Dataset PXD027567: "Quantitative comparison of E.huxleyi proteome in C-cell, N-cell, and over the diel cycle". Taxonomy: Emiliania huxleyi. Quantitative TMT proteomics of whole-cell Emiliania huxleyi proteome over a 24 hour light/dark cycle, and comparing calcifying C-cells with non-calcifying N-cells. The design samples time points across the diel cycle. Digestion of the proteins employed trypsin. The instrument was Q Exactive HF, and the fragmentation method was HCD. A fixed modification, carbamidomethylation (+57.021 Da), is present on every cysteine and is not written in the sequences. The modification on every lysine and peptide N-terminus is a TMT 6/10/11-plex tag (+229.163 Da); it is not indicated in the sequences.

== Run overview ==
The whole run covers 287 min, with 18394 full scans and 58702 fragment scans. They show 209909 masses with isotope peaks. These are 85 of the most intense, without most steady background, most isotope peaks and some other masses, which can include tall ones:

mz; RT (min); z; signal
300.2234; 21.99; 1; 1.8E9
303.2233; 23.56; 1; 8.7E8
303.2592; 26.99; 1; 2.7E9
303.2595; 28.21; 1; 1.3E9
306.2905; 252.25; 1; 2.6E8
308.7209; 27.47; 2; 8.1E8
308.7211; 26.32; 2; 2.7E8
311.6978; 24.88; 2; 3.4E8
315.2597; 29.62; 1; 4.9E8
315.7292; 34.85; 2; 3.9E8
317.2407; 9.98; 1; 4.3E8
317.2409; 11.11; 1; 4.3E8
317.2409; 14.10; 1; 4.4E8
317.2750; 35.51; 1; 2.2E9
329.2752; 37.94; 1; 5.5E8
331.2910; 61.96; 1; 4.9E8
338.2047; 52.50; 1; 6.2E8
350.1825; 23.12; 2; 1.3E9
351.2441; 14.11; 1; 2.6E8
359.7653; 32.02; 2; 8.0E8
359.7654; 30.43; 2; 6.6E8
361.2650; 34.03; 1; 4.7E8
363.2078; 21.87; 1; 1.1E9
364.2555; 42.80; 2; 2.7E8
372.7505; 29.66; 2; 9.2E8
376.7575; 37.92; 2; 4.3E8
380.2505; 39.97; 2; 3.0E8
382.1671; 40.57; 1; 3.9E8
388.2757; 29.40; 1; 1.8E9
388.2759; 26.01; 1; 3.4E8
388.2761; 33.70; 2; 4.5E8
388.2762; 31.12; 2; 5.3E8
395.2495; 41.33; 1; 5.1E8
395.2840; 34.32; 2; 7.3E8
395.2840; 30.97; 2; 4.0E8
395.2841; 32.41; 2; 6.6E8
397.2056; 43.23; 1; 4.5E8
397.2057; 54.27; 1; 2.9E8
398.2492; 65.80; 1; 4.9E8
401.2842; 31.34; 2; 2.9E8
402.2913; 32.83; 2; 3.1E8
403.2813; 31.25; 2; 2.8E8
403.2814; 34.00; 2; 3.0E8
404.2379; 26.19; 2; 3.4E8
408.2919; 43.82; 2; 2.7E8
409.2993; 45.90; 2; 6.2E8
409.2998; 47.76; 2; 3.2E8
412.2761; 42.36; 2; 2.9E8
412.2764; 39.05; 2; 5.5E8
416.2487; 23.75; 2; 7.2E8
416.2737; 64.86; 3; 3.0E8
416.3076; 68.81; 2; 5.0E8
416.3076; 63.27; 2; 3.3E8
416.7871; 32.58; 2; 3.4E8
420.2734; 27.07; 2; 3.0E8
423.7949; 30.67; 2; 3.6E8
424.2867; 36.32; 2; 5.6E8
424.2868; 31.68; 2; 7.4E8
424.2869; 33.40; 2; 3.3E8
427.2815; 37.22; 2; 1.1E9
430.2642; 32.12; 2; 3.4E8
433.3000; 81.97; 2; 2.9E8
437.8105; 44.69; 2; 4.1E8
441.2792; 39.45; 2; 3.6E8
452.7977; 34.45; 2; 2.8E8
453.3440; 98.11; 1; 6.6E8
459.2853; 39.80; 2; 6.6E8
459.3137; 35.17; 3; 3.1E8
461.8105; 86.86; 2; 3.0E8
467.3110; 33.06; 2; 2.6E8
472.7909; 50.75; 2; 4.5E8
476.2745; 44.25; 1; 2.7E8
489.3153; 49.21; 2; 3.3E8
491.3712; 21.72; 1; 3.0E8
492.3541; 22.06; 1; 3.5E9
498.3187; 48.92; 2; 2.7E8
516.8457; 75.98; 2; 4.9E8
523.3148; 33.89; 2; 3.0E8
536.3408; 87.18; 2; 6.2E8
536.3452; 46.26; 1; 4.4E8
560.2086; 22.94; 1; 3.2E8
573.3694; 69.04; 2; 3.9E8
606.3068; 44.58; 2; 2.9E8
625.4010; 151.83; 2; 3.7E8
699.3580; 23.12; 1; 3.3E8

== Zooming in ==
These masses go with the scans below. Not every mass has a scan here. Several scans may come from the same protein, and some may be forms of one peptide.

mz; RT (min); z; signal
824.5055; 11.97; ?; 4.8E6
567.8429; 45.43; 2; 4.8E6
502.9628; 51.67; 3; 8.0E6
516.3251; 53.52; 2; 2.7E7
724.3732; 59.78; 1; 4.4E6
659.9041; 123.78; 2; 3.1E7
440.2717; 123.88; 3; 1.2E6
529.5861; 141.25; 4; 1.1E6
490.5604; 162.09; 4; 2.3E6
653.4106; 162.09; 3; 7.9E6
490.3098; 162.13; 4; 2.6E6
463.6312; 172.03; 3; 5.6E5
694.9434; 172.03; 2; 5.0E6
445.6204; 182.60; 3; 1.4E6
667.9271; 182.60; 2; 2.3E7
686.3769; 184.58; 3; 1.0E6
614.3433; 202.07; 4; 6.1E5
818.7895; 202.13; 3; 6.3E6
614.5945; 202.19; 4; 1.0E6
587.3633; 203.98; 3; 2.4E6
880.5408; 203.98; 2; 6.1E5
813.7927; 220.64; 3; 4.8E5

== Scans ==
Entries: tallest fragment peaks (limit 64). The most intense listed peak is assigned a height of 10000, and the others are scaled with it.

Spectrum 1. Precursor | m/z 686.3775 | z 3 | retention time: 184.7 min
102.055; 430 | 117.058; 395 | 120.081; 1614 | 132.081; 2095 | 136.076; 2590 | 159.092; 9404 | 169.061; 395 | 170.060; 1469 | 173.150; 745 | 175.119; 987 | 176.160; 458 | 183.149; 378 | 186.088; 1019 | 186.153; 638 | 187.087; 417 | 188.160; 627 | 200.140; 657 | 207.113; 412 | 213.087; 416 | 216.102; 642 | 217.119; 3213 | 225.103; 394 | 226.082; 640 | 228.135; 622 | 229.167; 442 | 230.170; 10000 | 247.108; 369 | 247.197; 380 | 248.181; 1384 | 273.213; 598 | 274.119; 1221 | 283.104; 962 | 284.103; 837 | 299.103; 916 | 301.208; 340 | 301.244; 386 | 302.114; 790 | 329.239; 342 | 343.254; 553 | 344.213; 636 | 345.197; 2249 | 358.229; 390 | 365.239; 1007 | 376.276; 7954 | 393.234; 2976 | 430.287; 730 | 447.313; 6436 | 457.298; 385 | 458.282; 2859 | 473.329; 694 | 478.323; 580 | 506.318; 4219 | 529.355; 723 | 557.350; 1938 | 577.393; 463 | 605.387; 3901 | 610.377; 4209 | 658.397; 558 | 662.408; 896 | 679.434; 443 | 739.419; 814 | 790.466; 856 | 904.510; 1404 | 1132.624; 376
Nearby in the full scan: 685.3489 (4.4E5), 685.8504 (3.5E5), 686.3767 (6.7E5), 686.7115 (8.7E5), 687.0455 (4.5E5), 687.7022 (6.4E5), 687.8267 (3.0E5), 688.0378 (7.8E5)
Peptide matches:
  YLVGQNIDWEYAK: firm, 99%
From: Uncharacterized protein (EMIHUDRAFT_237306, R1EYG5)
Labelled peaks: y1 +K = 376.276; y2 +A = 447.313; y3 +Y = 610.377; y4 +E = 739.419; b1 +Y = 393.234; b2 +L = 506.318; b3 +V = 605.387; b4 +G = 662.408; b5 +Q = 790.466; b6 +N = 904.510; b8 +ID = 1132.624; y2-NH3 = 430.287; a1 = 365.239; a2 = 478.323; a3 = 577.393; int. GQ = 186.088; int. NI-CO = 200.140; int. NI = 228.135; int. DW-CO = 274.119; int. DW = 302.114; E immonium = 102.055; Y immonium = 136.076; W immonium = 159.092; intact tag = 230.170

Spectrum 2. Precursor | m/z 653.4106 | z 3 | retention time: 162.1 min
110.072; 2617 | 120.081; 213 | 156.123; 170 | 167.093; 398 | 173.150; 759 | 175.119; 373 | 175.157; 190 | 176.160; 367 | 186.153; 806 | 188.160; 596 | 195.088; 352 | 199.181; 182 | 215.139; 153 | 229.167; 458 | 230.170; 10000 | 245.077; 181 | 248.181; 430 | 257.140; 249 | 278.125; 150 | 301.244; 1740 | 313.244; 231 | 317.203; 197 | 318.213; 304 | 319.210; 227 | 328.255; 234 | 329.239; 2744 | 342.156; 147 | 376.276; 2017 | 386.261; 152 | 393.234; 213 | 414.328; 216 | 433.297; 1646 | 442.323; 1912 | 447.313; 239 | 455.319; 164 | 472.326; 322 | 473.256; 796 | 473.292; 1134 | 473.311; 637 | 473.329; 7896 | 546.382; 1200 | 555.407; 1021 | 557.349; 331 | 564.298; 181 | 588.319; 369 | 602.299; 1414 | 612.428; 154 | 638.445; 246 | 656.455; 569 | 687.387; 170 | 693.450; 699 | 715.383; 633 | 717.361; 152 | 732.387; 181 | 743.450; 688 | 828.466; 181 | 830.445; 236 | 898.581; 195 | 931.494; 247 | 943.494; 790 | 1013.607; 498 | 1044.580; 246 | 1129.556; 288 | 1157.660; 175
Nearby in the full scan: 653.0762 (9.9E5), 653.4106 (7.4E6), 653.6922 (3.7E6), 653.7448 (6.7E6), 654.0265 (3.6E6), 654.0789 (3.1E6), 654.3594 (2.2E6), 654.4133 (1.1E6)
Peptide matches:
  VLLTLEDKDPK: firm, 99%
From: 40S ribosomal protein S9 (EHUX00137_LOCUS14471, A0A7S3S5B6)
Labelled peaks: y1 +K = 376.276; y2 +P = 473.329; y4^2+ +KD = 473.311; b1 +V = 329.239; b2 +L = 442.323; b3 +L = 555.407; b4 +T = 656.455; b6 +LE = 898.581; b7 +D = 1013.607; b9^2+ +KD = 743.450; y2-H2O = 455.319; b4-H2O = 638.445; a1 = 301.244; a2 = 414.328; int. DKD = 588.319; int. EDKD = 717.361; intact tag = 230.170

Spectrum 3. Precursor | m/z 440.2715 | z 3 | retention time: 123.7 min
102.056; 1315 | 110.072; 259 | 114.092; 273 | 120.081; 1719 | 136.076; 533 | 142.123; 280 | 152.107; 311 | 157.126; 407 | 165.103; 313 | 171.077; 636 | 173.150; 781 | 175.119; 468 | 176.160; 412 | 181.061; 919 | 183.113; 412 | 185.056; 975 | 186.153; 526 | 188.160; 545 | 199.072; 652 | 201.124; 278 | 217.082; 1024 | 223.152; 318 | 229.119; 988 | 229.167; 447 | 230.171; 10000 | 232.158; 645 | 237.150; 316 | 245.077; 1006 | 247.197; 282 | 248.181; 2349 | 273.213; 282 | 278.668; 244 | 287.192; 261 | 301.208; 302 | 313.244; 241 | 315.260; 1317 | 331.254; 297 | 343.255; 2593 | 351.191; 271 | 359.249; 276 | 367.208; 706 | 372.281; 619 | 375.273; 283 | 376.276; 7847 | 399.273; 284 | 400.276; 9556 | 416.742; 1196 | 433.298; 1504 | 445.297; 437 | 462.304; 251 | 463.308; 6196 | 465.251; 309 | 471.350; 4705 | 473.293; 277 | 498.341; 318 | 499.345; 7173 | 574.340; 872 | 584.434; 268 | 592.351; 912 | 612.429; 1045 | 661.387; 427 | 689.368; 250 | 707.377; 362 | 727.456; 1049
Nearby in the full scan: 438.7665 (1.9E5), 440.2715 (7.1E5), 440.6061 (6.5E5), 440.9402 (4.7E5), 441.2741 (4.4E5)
Peptide matches:
  LGVLDESK: firm, 99%
From: 40S ribosomal protein S9 (EHUX00137_LOCUS14471, A0A7S3S5B6)
Labelled peaks: y1 +K = 376.276; y2 +S = 463.308; y2^2+ = 232.158; y3 +E = 592.351; y4 +D = 707.377; b1 +L = 343.255; b2 +G = 400.276; b3 +V = 499.345; b4 +L = 612.429; b5 +D = 727.456; y1-NH3 = 359.249; y2-H2O = 445.297; y2-H2O^2+ = 223.152; y3-H2O = 574.340; y4-H2O = 689.368; a1 = 315.260; a2 = 372.281; a3 = 471.350; a4 = 584.434; int. ES-H2O = 199.072; int. LD-CO = 201.124; int. ES = 217.082; int. LD = 229.119; int. DE = 245.077; E immonium = 102.056; intact tag = 230.171

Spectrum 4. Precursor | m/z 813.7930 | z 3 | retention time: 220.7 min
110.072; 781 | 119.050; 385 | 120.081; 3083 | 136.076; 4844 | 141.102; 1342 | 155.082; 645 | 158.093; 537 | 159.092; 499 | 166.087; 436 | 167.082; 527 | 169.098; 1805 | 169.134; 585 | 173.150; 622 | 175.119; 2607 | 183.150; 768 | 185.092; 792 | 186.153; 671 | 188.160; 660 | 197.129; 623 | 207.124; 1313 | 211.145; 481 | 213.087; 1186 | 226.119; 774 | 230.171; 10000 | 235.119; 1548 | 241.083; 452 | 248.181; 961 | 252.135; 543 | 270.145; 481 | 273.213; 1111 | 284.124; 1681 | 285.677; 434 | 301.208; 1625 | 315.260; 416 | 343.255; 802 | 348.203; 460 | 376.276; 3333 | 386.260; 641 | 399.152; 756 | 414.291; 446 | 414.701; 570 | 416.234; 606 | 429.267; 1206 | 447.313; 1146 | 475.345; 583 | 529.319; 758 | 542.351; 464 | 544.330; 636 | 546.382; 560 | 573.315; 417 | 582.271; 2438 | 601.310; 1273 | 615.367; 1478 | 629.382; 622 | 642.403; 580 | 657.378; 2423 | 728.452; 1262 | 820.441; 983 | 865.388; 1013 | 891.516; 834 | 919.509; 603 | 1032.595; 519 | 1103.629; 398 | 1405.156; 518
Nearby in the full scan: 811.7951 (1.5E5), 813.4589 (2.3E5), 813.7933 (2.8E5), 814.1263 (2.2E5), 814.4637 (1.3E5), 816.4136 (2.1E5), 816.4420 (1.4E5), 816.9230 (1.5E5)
Peptide matches:
  AQLDYVLALKPADFMER selected as M+1: firm, 99%
From: 40S ribosomal protein S9 (EHUX00137_LOCUS14471, A0A7S3S5B6)
Labelled peaks: y1 +R = 175.119; y4 +FME = 582.271; y7 +PAD = 865.388; b1 +A = 301.208; b2 +Q = 429.267; b3 +L = 542.351; b4 +D = 657.378; b5 +Y = 820.441; b6 +V = 919.509; b7 +L = 1032.595; b8 +A = 1103.629; y1-NH3 = 158.093; a1 = 273.213; a4 = 629.382; a6 = 891.516; int. PAD = 284.124; F immonium = 120.081; Y immonium = 136.076; intact tag = 230.171

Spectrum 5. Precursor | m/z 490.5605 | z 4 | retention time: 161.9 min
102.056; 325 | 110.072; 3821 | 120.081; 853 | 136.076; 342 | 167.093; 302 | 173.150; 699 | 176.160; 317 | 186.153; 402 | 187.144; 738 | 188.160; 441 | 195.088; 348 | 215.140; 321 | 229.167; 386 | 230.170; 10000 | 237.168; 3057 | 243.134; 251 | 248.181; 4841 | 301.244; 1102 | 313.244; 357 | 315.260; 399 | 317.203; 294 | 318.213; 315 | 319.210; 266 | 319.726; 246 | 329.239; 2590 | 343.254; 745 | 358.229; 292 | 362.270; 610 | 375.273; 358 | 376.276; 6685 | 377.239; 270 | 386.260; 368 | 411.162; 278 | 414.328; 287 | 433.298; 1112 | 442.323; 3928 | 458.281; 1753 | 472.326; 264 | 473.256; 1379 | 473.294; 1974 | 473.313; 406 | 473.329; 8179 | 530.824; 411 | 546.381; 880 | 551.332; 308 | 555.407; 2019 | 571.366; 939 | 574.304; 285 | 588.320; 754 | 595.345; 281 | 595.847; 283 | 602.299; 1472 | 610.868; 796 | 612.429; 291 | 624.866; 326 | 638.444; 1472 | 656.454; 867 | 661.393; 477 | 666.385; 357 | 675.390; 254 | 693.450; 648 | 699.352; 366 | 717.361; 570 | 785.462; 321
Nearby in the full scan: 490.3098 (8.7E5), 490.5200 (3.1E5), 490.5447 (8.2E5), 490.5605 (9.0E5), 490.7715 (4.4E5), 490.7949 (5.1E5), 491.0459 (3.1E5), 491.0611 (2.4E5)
Peptide matches:
  VLLTLEDKDPK selected as M+1: firm, 99%
From: 40S ribosomal protein S9 (EHUX00137_LOCUS14471, A0A7S3S5B6)
Labelled peaks: y1 +K = 376.276; y2 +P = 473.329; y2^2+ = 237.168; y4^2+ +KD = 473.313; y5^2+ +D = 530.824; y6^2+ +E = 595.345; b1 +V = 329.239; b2 +L = 442.323; b3 +L = 555.407; b4 +T = 656.454; b4-H2O = 638.444; a1 = 301.244; a2 = 414.328; int. LT-CO = 187.144; int. LT = 215.140; int. LE = 243.134; int. DK = 473.294; int. DKD = 588.320; int. EDKD = 717.361; E immonium = 102.056; intact tag = 230.170; y6^2+ isotope = 595.847

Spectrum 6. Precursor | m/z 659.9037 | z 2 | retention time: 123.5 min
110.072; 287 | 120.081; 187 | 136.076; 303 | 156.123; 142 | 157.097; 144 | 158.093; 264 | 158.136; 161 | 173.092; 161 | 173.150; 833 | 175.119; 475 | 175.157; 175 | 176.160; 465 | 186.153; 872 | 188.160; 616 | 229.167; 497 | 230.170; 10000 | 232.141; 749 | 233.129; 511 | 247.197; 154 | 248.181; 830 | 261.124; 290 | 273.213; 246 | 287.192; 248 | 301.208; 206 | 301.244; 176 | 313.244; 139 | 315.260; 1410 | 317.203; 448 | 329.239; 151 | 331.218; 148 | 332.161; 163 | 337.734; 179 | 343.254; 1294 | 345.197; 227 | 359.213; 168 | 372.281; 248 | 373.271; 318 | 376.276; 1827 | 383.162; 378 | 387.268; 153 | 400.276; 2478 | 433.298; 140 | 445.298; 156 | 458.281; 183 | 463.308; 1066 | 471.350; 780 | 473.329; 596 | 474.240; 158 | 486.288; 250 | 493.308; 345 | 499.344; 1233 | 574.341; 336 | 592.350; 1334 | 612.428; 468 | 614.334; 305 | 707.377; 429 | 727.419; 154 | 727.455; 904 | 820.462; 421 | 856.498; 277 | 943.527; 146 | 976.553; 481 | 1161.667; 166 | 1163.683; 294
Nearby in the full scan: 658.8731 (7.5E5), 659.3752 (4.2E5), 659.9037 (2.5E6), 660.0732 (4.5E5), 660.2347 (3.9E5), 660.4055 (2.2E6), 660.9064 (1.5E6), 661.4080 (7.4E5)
The same neutral mass as scan 3, in a different charge state and at about the same time. Shared peaks include scan 3's b2, b3, b4, b5, y1, y2, y3 and y4.
Peptide matches:
  LGVLDESK: firm, 99%
From: 40S ribosomal protein S9 (EHUX00137_LOCUS14471, A0A7S3S5B6)
Labelled peaks: y1 +K = 376.276; y2 +S = 463.308; y3 +E = 592.350; y4 +D = 707.377; y5 +L = 820.462; y7 +GV = 976.553; b1 +L = 343.254; b2 +G = 400.276; b3 +V = 499.344; b4 +L = 612.428; b5 +D = 727.455; b6 +E = 856.498; b7 +S = 943.527; y2-H2O = 445.298; y3-H2O = 574.341; a1 = 315.260; a2 = 372.281; a3 = 471.350; intact tag = 230.170

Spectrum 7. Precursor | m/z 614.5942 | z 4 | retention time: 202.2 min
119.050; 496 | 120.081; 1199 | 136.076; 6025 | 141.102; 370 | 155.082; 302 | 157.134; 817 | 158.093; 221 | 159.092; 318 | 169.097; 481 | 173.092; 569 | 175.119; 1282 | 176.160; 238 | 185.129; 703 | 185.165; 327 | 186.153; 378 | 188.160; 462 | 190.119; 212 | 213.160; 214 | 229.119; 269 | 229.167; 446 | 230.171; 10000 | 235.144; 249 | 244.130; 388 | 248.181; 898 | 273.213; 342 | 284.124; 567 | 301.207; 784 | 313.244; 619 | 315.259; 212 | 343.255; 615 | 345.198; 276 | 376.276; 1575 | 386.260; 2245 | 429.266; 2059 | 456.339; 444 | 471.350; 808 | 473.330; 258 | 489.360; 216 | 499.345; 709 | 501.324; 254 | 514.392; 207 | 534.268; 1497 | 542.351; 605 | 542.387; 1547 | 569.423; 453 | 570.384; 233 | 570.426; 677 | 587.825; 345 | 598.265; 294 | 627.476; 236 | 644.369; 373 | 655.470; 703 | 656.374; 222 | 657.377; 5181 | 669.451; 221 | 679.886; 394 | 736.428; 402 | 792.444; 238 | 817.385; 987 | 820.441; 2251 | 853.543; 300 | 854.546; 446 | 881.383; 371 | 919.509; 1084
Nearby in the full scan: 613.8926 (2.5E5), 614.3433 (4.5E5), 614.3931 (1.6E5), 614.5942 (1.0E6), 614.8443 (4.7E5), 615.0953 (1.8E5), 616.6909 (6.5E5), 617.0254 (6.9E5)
Peptide matches:
  AQLDYVLALKPADFM[+15.9949]ER selected as M+1: firm, 99%
From: 40S ribosomal protein S9 (EHUX00137_LOCUS14471, A0A7S3S5B6)
Labelled peaks: y1 +R = 175.119; y4 +FM[+15.9949]E = 598.265; y7 +PAD = 881.383; b1 +A = 301.207; b2 +Q = 429.266; b3 +L = 542.351; b4 +D = 657.377; b5 +Y = 820.441; b6 +V = 919.509; y1-NH3 = 158.093; y4-CH4SO = 534.268; y7-CH4SO = 817.385; a1 = 273.213; a5 = 792.444; int. PAD = 284.124; int. ALK = 542.387; int. LALK = 655.470; F immonium = 120.081; Y immonium = 136.076; intact tag = 230.171

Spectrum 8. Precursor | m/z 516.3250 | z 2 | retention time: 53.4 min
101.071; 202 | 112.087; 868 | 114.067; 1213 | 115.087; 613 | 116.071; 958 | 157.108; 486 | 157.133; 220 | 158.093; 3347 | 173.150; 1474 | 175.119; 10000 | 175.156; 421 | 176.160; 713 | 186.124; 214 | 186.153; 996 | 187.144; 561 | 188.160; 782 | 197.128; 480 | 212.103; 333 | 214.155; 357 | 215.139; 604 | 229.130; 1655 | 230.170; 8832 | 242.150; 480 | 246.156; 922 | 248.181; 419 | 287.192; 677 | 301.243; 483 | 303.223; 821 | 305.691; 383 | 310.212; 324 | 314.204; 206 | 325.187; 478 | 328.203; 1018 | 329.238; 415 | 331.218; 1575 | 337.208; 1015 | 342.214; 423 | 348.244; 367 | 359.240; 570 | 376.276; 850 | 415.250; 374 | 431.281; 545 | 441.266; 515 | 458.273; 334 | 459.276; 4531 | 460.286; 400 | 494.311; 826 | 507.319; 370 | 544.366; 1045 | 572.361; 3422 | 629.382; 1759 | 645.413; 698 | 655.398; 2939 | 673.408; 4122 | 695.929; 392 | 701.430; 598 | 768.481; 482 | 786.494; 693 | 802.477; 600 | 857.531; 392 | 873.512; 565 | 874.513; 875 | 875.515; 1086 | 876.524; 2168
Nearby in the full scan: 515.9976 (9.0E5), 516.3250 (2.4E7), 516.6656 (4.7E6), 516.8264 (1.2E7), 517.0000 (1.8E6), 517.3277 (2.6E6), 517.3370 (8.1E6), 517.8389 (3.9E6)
Peptide matches:
  TQLTLAR: firm, 99%
From: 40S ribosomal protein S9 (EHUX00137_LOCUS14471, A0A7S3S5B6)
Labelled peaks: y1 +R = 175.119; y2 +A = 246.156; y3 +L = 359.240; y4 +T = 460.286; y5^2+ +L = 287.192; y6 +Q = 701.430; b1 +T = 331.218; b2 +Q = 459.276; b3 +L = 572.361; b4 +T = 673.408; b5 +L = 786.494; b6 +A = 857.531; y1-H2O = 157.108; y1-NH3 = 158.093; y2-NH3 = 229.130; y3-NH3 = 342.214; b2-H2O = 441.266; b4-H2O = 655.398; b5-H2O = 768.481; a1 = 303.223; a2 = 431.281; a3 = 544.366; a4 = 645.413; precursor-H2O^2+ = 507.319; int. LT-CO = 187.144; int. LT-H2O = 197.128; int. QL-CO = 214.155; int. LT = 215.139; int. QL = 242.150; Q immonium = 101.071; R-NH3 immonium = 112.087; intact tag = 230.170

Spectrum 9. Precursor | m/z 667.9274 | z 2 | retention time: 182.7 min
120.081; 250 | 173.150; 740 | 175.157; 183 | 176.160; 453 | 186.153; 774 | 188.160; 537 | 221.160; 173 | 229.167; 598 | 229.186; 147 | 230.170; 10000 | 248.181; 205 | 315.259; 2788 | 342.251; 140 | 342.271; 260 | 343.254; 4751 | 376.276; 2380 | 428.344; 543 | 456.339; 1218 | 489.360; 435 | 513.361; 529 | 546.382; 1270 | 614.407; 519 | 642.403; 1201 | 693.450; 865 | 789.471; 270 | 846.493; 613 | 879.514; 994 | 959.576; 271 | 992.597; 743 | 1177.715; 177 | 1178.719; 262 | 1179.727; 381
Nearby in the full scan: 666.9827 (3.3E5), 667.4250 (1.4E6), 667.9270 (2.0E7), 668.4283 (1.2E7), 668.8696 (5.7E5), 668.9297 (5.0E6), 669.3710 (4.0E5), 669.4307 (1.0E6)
Peptide matches:
  LIGEFGLK: firm, 99%
From: 40S ribosomal protein S9 (EHUX00137_LOCUS14471, A0A7S3S5B6)
Labelled peaks: y1 +K = 376.276; y2 +L = 489.360; y3 +G = 546.382; y4 +F = 693.450; y6 +GE = 879.514; y7 +I = 992.597; b1 +L = 343.254; b2 +I = 456.339; b3 +G = 513.361; b4 +E = 642.403; b5 +F = 789.471; b6 +G = 846.493; b7 +L = 959.576; a1 = 315.259; a2 = 428.344; a4 = 614.407; F immonium = 120.081; intact tag = 230.170

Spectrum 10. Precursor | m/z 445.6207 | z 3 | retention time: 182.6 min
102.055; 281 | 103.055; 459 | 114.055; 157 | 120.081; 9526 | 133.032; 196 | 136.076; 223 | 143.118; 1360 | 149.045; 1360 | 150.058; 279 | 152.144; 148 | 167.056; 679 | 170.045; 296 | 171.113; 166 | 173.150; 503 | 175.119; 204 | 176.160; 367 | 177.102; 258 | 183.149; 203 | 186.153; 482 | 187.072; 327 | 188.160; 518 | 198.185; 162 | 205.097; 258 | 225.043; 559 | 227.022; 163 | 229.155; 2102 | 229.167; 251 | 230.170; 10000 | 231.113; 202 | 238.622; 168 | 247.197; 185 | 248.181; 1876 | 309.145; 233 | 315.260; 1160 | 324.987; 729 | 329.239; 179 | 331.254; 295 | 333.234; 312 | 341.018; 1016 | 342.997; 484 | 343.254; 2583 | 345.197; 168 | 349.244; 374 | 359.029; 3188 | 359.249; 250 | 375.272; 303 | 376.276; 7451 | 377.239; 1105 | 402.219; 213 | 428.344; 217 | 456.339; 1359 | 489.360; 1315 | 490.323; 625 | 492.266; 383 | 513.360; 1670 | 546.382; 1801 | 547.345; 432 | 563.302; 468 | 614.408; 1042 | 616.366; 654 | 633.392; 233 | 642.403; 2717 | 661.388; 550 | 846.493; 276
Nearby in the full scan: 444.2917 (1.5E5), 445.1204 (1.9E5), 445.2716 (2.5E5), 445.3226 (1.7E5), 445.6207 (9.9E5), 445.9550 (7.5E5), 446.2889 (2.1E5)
The same neutral mass as scan 9, in a different charge state and at about the same time. The peaks in common include scan 9's b1, b2, b3, b4, b6, y1, y2 and y3.
Peptide matches:
  LIGEFGLK: firm, 99%
From: 40S ribosomal protein S9 (EHUX00137_LOCUS14471, A0A7S3S5B6)
Labelled peaks: y1 +K = 376.276; y2 +L = 489.360; y3 +G = 546.382; b1 +L = 343.254; b2 +I = 456.339; b3 +G = 513.360; b4 +E = 642.403; b6 +FG = 846.493; y1-NH3 = 359.249; a1 = 315.260; a2 = 428.344; a4 = 614.408; int. IG-CO = 143.118; int. IG = 171.113; int. FG-CO = 177.102; int. GE = 187.072; int. FG = 205.097; E immonium = 102.055; F immonium = 120.081; intact tag = 230.170

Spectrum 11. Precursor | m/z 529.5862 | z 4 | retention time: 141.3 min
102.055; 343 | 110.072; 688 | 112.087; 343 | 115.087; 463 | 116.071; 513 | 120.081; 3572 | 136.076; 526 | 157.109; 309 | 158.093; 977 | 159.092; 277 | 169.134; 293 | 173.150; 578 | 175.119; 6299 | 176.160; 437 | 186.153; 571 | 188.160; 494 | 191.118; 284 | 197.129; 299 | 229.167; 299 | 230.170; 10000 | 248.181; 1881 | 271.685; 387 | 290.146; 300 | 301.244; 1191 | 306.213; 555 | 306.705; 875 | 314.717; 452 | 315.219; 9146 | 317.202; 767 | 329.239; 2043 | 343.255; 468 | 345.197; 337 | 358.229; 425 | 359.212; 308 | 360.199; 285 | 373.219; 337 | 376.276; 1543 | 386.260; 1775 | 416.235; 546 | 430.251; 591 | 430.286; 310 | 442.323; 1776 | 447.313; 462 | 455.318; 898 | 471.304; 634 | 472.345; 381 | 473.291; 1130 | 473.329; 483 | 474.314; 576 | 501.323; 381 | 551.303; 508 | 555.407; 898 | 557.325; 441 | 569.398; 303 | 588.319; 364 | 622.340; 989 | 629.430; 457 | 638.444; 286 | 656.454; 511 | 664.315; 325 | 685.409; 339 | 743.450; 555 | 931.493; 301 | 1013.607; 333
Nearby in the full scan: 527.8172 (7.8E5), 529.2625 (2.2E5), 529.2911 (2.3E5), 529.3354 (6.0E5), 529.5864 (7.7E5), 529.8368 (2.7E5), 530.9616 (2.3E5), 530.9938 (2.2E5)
Peptide matches:
  VLLTLEDKDPKR selected as M+1: firm, 99%
From: 40S ribosomal protein S9 (EHUX00137_LOCUS14471, A0A7S3S5B6)
Labelled peaks: y1 +R = 175.119; y3 +PK = 629.430; y3^2+ = 315.219; b1 +V = 329.239; b2 +L = 442.323; b3 +L = 555.407; b4 +T = 656.454; b7 +LED = 1013.607; b9^2+ +KD = 743.450; y1-H2O = 157.109; y1-NH3 = 158.093; y3-NH3^2+ = 306.705; b4-H2O = 638.444; a1 = 301.244; int. DKD = 588.319; E immonium = 102.055; R-NH3 immonium = 112.087; intact tag = 230.170

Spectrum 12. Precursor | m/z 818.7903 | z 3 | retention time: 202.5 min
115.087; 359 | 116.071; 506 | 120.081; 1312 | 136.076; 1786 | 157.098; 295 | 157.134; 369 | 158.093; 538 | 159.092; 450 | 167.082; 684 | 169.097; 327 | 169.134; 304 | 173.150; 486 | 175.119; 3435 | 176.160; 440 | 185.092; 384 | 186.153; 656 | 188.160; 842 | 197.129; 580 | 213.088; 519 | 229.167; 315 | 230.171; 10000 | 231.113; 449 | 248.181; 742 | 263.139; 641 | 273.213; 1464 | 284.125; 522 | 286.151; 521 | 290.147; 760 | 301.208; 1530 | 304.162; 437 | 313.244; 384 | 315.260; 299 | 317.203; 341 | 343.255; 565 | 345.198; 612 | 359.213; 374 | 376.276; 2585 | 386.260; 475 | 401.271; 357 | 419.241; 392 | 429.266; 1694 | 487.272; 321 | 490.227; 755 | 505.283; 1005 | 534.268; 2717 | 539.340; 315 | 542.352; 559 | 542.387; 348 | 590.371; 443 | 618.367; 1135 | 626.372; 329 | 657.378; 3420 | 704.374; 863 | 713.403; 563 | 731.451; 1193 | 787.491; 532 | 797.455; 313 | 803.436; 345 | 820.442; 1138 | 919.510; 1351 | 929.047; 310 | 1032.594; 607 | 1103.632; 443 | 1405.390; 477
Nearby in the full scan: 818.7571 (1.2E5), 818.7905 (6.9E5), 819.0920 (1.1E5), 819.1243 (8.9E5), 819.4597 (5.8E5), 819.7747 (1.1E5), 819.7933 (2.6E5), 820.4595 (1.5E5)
Peptide matches:
  AQLDYVLALKPADFM[+15.9949]ER: firm, 99%
From: 40S ribosomal protein S9 (EHUX00137_LOCUS14471, A0A7S3S5B6)
Labelled peaks: y1 +R = 175.119; y2 +E = 304.162; b1 +A = 301.208; b2 +Q = 429.266; b3 +L = 542.352; b4 +D = 657.378; b5 +Y = 820.442; b6 +V = 919.510; b7 +L = 1032.594; b8 +A = 1103.632; b10^2+ +LK = 787.491; b13^2+ +PAD = 929.047; y1-NH3 = 158.093; y2-H2O = 286.151; y4-CH4SO = 534.268; a1 = 273.213; a2 = 401.271; precursor-CH4SO^3+ = 797.455; int. PAD = 284.125; int. ALK = 542.387; F immonium = 120.081; Y immonium = 136.076; intact tag = 230.171

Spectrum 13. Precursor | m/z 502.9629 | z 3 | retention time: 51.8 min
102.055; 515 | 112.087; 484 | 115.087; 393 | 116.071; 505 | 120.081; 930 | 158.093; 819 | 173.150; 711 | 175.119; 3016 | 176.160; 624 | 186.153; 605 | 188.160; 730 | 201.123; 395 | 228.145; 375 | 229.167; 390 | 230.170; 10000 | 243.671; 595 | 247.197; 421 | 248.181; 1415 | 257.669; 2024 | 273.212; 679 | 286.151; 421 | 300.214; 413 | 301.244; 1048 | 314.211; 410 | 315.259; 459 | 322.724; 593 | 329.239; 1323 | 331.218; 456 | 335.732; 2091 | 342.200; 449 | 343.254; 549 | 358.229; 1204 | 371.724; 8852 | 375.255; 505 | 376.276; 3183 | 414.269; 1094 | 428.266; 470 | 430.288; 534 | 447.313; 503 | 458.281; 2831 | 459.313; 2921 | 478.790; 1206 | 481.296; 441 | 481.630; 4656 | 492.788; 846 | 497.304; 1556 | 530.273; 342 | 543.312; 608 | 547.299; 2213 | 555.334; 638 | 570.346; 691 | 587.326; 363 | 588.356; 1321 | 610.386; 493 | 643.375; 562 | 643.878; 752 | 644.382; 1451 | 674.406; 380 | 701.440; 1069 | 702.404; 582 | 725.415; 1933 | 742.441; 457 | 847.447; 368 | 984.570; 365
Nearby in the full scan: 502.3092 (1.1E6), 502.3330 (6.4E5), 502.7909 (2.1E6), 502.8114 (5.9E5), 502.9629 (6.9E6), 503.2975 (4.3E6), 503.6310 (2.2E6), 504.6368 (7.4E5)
Peptide matches:
  QRLDIEM[+15.9949]K: firm, 99%
From: 40S ribosomal protein S9 (EHUX00137_LOCUS14471, A0A7S3S5B6)
Labelled peaks: y1 +K = 376.276; b1 +Q = 358.229; b2^2+ +R = 257.669; b3^2+ +L = 314.211; b4 +D = 742.441; b4^2+ = 371.724; b5^2+ +I = 428.266; b6 +E = 984.570; b6^2+ = 492.788; y2-CH4SO = 459.313; y3-CH4SO = 588.356; y4-CH4SO = 701.440; b2-NH3 = 497.304; b3-NH3 = 610.386; b4-NH3 = 725.415; precursor-CH4SO^3+ = 481.630; int. LDI = 342.200; E immonium = 102.055; R-NH3 immonium = 112.087; intact tag = 230.170

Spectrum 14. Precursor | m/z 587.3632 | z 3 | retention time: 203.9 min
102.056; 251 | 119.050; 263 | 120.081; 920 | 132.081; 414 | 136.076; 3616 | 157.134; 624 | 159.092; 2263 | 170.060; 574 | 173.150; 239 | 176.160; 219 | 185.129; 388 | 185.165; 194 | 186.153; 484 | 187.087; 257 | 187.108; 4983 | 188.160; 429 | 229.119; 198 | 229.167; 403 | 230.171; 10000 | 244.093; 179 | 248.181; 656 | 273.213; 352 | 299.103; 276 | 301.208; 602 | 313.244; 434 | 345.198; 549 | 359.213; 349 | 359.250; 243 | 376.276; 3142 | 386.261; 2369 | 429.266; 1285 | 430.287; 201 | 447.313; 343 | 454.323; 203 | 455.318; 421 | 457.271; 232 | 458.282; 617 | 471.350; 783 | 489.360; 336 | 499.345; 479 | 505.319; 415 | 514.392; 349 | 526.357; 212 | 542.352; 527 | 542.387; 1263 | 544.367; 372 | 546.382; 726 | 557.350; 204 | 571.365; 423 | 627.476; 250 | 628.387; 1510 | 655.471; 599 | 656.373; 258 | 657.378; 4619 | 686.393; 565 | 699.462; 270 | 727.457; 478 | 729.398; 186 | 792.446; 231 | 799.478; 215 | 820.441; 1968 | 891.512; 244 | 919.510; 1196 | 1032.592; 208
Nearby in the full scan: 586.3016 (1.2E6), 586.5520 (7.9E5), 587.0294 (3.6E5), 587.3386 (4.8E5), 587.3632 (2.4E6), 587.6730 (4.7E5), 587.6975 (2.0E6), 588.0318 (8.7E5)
Relative to scan 12, the neutral mass is about 694.28 Da lighter. The peaks in common include that scan's b1, b2, b3, b4, b5, b6 and b7.
Peptide matches:
  AQLDYVLALKPA: firm, 99%
From: 40S ribosomal protein S9 (EHUX00137_LOCUS14471, A0A7S3S5B6)
Labelled peaks: y2 +PA = 187.108; y3 +K = 544.367; b1 +A = 301.208; b2 +Q = 429.266; b3 +L = 542.352; b4 +D = 657.378; b5 +Y = 820.441; b6 +V = 919.510; b7 +L = 1032.592; y3-H2O = 526.357; a1 = 273.213; a5 = 792.446; a6 = 891.512; int. ALK = 542.387; int. LALK = 655.471; Y immonium = 136.076; intact tag = 230.171

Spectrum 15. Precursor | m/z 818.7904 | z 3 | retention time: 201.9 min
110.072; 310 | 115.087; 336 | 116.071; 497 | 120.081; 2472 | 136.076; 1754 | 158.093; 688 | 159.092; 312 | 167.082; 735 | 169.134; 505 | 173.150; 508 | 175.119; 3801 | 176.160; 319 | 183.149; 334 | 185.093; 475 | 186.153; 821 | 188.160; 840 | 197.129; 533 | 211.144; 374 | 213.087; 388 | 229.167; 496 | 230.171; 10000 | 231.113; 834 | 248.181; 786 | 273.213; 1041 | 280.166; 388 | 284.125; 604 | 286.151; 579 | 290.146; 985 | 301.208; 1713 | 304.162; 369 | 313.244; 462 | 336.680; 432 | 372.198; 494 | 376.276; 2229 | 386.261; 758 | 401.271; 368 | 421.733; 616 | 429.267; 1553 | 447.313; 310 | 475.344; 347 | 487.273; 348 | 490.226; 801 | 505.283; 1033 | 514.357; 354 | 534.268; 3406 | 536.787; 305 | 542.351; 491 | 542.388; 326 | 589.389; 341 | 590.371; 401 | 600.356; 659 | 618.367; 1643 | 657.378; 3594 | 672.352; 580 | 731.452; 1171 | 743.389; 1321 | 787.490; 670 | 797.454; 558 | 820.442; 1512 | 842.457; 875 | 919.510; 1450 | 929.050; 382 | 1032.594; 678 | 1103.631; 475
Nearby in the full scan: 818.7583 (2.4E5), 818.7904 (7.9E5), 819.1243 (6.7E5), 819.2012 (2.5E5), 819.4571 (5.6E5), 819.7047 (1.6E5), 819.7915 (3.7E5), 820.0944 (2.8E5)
Same precursor as scan 12. Recurring here: scan 12's b5, b6, b7, b8, b10^2+, b13^2+, y1 and y2.
Peptide matches:
  AQLDYVLALKPADFM[+15.9949]ER: firm, 99%
From: 40S ribosomal protein S9 (EHUX00137_LOCUS14471, A0A7S3S5B6)
Labelled peaks: y1 +R = 175.119; y2 +E = 304.162; b1 +A = 301.208; b2 +Q = 429.267; b3 +L = 542.351; b4 +D = 657.378; b5 +Y = 820.442; b6 +V = 919.510; b7 +L = 1032.594; b8 +A = 1103.631; b10^2+ +LK = 787.490; b13^2+ +PAD = 929.050; y1-NH3 = 158.093; y2-H2O = 286.151; y4-CH4SO = 534.268; a1 = 273.213; a2 = 401.271; a3 = 514.357; precursor-CH4SO^3+ = 797.454; int. PAD = 284.125; int. ALK = 542.388; F immonium = 120.081; Y immonium = 136.076; intact tag = 230.171

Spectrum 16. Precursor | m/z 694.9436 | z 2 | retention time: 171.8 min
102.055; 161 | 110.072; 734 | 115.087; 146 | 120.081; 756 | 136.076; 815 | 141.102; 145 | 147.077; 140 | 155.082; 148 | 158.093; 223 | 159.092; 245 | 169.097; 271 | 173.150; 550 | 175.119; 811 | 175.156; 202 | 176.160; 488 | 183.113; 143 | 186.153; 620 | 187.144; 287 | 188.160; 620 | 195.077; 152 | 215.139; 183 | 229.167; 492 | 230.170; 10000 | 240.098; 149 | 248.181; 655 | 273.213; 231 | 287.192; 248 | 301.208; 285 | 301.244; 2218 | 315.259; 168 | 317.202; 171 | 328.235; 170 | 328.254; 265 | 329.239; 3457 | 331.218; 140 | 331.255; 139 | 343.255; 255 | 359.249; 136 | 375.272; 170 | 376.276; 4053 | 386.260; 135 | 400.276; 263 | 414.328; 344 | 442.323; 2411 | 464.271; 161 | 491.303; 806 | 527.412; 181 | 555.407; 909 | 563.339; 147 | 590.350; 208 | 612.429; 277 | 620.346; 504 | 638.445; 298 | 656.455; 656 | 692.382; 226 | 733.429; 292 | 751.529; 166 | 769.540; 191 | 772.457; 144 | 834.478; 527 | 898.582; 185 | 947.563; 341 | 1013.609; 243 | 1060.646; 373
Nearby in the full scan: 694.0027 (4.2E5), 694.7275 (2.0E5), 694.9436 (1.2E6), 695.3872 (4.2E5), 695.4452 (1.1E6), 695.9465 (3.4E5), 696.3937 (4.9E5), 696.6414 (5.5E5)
Against scan 2, the neutral mass is about 569.34 Da lighter. Recurring here: scan 2's b1, b2, b3, b4, b6, b7 and y1.
Peptide matches:
  VLLTLEDK: firm, 99%
From: 40S ribosomal protein S9 (EHUX00137_LOCUS14471, A0A7S3S5B6)
Labelled peaks: y1 +K = 376.276; y2 +D = 491.303; y3 +E = 620.346; y4 +L = 733.429; y5 +T = 834.478; y6 +L = 947.563; y7 +L = 1060.646; b1 +V = 329.239; b2 +L = 442.323; b3 +L = 555.407; b4 +T = 656.455; b5 +L = 769.540; b6 +E = 898.582; b7 +D = 1013.609; y1-NH3 = 359.249; b4-H2O = 638.445; b5-H2O = 751.529; a1 = 301.244; a2 = 414.328; a3 = 527.412; int. LT-CO = 187.144; int. LT = 215.139; E immonium = 102.055; intact tag = 230.170

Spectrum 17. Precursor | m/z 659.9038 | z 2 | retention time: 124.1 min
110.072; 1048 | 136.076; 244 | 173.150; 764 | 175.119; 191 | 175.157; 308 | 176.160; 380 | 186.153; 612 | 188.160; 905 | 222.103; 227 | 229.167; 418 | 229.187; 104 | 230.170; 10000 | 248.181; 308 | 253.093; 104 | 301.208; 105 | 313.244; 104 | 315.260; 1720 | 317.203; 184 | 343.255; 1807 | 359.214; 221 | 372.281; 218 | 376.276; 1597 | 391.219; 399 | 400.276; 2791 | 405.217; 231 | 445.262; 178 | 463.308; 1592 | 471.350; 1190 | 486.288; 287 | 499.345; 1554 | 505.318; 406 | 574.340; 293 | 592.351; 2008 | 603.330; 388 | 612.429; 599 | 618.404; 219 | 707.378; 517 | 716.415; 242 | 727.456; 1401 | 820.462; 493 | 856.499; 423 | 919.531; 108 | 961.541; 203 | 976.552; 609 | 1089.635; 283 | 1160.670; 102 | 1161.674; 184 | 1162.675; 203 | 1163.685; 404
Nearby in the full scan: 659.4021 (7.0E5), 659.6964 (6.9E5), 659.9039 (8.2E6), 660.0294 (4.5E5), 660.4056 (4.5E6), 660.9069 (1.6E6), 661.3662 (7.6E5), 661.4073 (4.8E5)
Same precursor as scan 6. Recurring here: that scan's b5, b6, y1, y2, y3, y4, y5 and y7.
Peptide matches:
  LGVLDESK: firm, 99%
From: 40S ribosomal protein S9 (EHUX00137_LOCUS14471, A0A7S3S5B6)
Labelled peaks: y1 +K = 376.276; y2 +S = 463.308; y3 +E = 592.351; y4 +D = 707.378; y5 +L = 820.462; y6 +V = 919.531; y7 +G = 976.552; b1 +L = 343.255; b2 +G = 400.276; b3 +V = 499.345; b4 +L = 612.429; b5 +D = 727.456; b6 +E = 856.499; y3-H2O = 574.340; a1 = 315.260; a2 = 372.281; a3 = 471.350; intact tag = 230.170

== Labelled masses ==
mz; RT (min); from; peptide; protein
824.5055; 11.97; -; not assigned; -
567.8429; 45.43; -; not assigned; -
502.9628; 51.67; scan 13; QRLDIEM[+15.9949]K; 40S ribosomal protein S9 (A0A7S3S5B6)
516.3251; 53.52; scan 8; TQLTLAR; 40S ribosomal protein S9 (A0A7S3S5B6)
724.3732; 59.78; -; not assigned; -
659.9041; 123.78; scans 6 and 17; LGVLDESK; 40S ribosomal protein S9 (A0A7S3S5B6)
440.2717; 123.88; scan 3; LGVLDESK; 40S ribosomal protein S9 (A0A7S3S5B6)
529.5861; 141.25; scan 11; VLLTLEDKDPKR selected as M+1; 40S ribosomal protein S9 (A0A7S3S5B6)
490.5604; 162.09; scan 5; VLLTLEDKDPK selected as M+1; 40S ribosomal protein S9 (A0A7S3S5B6)
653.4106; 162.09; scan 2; VLLTLEDKDPK; 40S ribosomal protein S9 (A0A7S3S5B6)
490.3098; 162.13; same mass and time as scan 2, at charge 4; VLLTLEDKDPK; 40S ribosomal protein S9 (A0A7S3S5B6)
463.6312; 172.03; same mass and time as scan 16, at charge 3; VLLTLEDK; 40S ribosomal protein S9 (A0A7S3S5B6)
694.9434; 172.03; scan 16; VLLTLEDK; 40S ribosomal protein S9 (A0A7S3S5B6)
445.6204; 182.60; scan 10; LIGEFGLK; 40S ribosomal protein S9 (A0A7S3S5B6)
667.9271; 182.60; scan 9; LIGEFGLK; 40S ribosomal protein S9 (A0A7S3S5B6)
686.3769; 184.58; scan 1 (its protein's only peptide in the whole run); YLVGQNIDWEYAK; Uncharacterized protein (R1EYG5) (rests on one peptide)
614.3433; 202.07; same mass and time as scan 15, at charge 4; AQLDYVLALKPADFM[+15.9949]ER; 40S ribosomal protein S9 (A0A7S3S5B6)
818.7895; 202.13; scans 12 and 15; AQLDYVLALKPADFM[+15.9949]ER; 40S ribosomal protein S9 (A0A7S3S5B6)
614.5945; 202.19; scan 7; AQLDYVLALKPADFM[+15.9949]ER selected as M+1; 40S ribosomal protein S9 (A0A7S3S5B6)
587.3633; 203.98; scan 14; AQLDYVLALKPA; 40S ribosomal protein S9 (A0A7S3S5B6)
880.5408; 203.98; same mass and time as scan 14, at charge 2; AQLDYVLALKPA; 40S ribosomal protein S9 (A0A7S3S5B6)
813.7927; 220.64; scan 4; AQLDYVLALKPADFMER selected as M+1; 40S ribosomal protein S9 (A0A7S3S5B6)

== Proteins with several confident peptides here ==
- Scans 2, 3, 4, 5, 6, 7, 8, 9, 10, 11, 12, 13, 14, 15, 16 and 17: 9 peptides of 40S ribosomal protein S9 (EHUX00137_LOCUS14471, A0A7S3S5B6). These scans cover residues 40-55, 63-69, 76-87 and 101-125 of its 210 residues.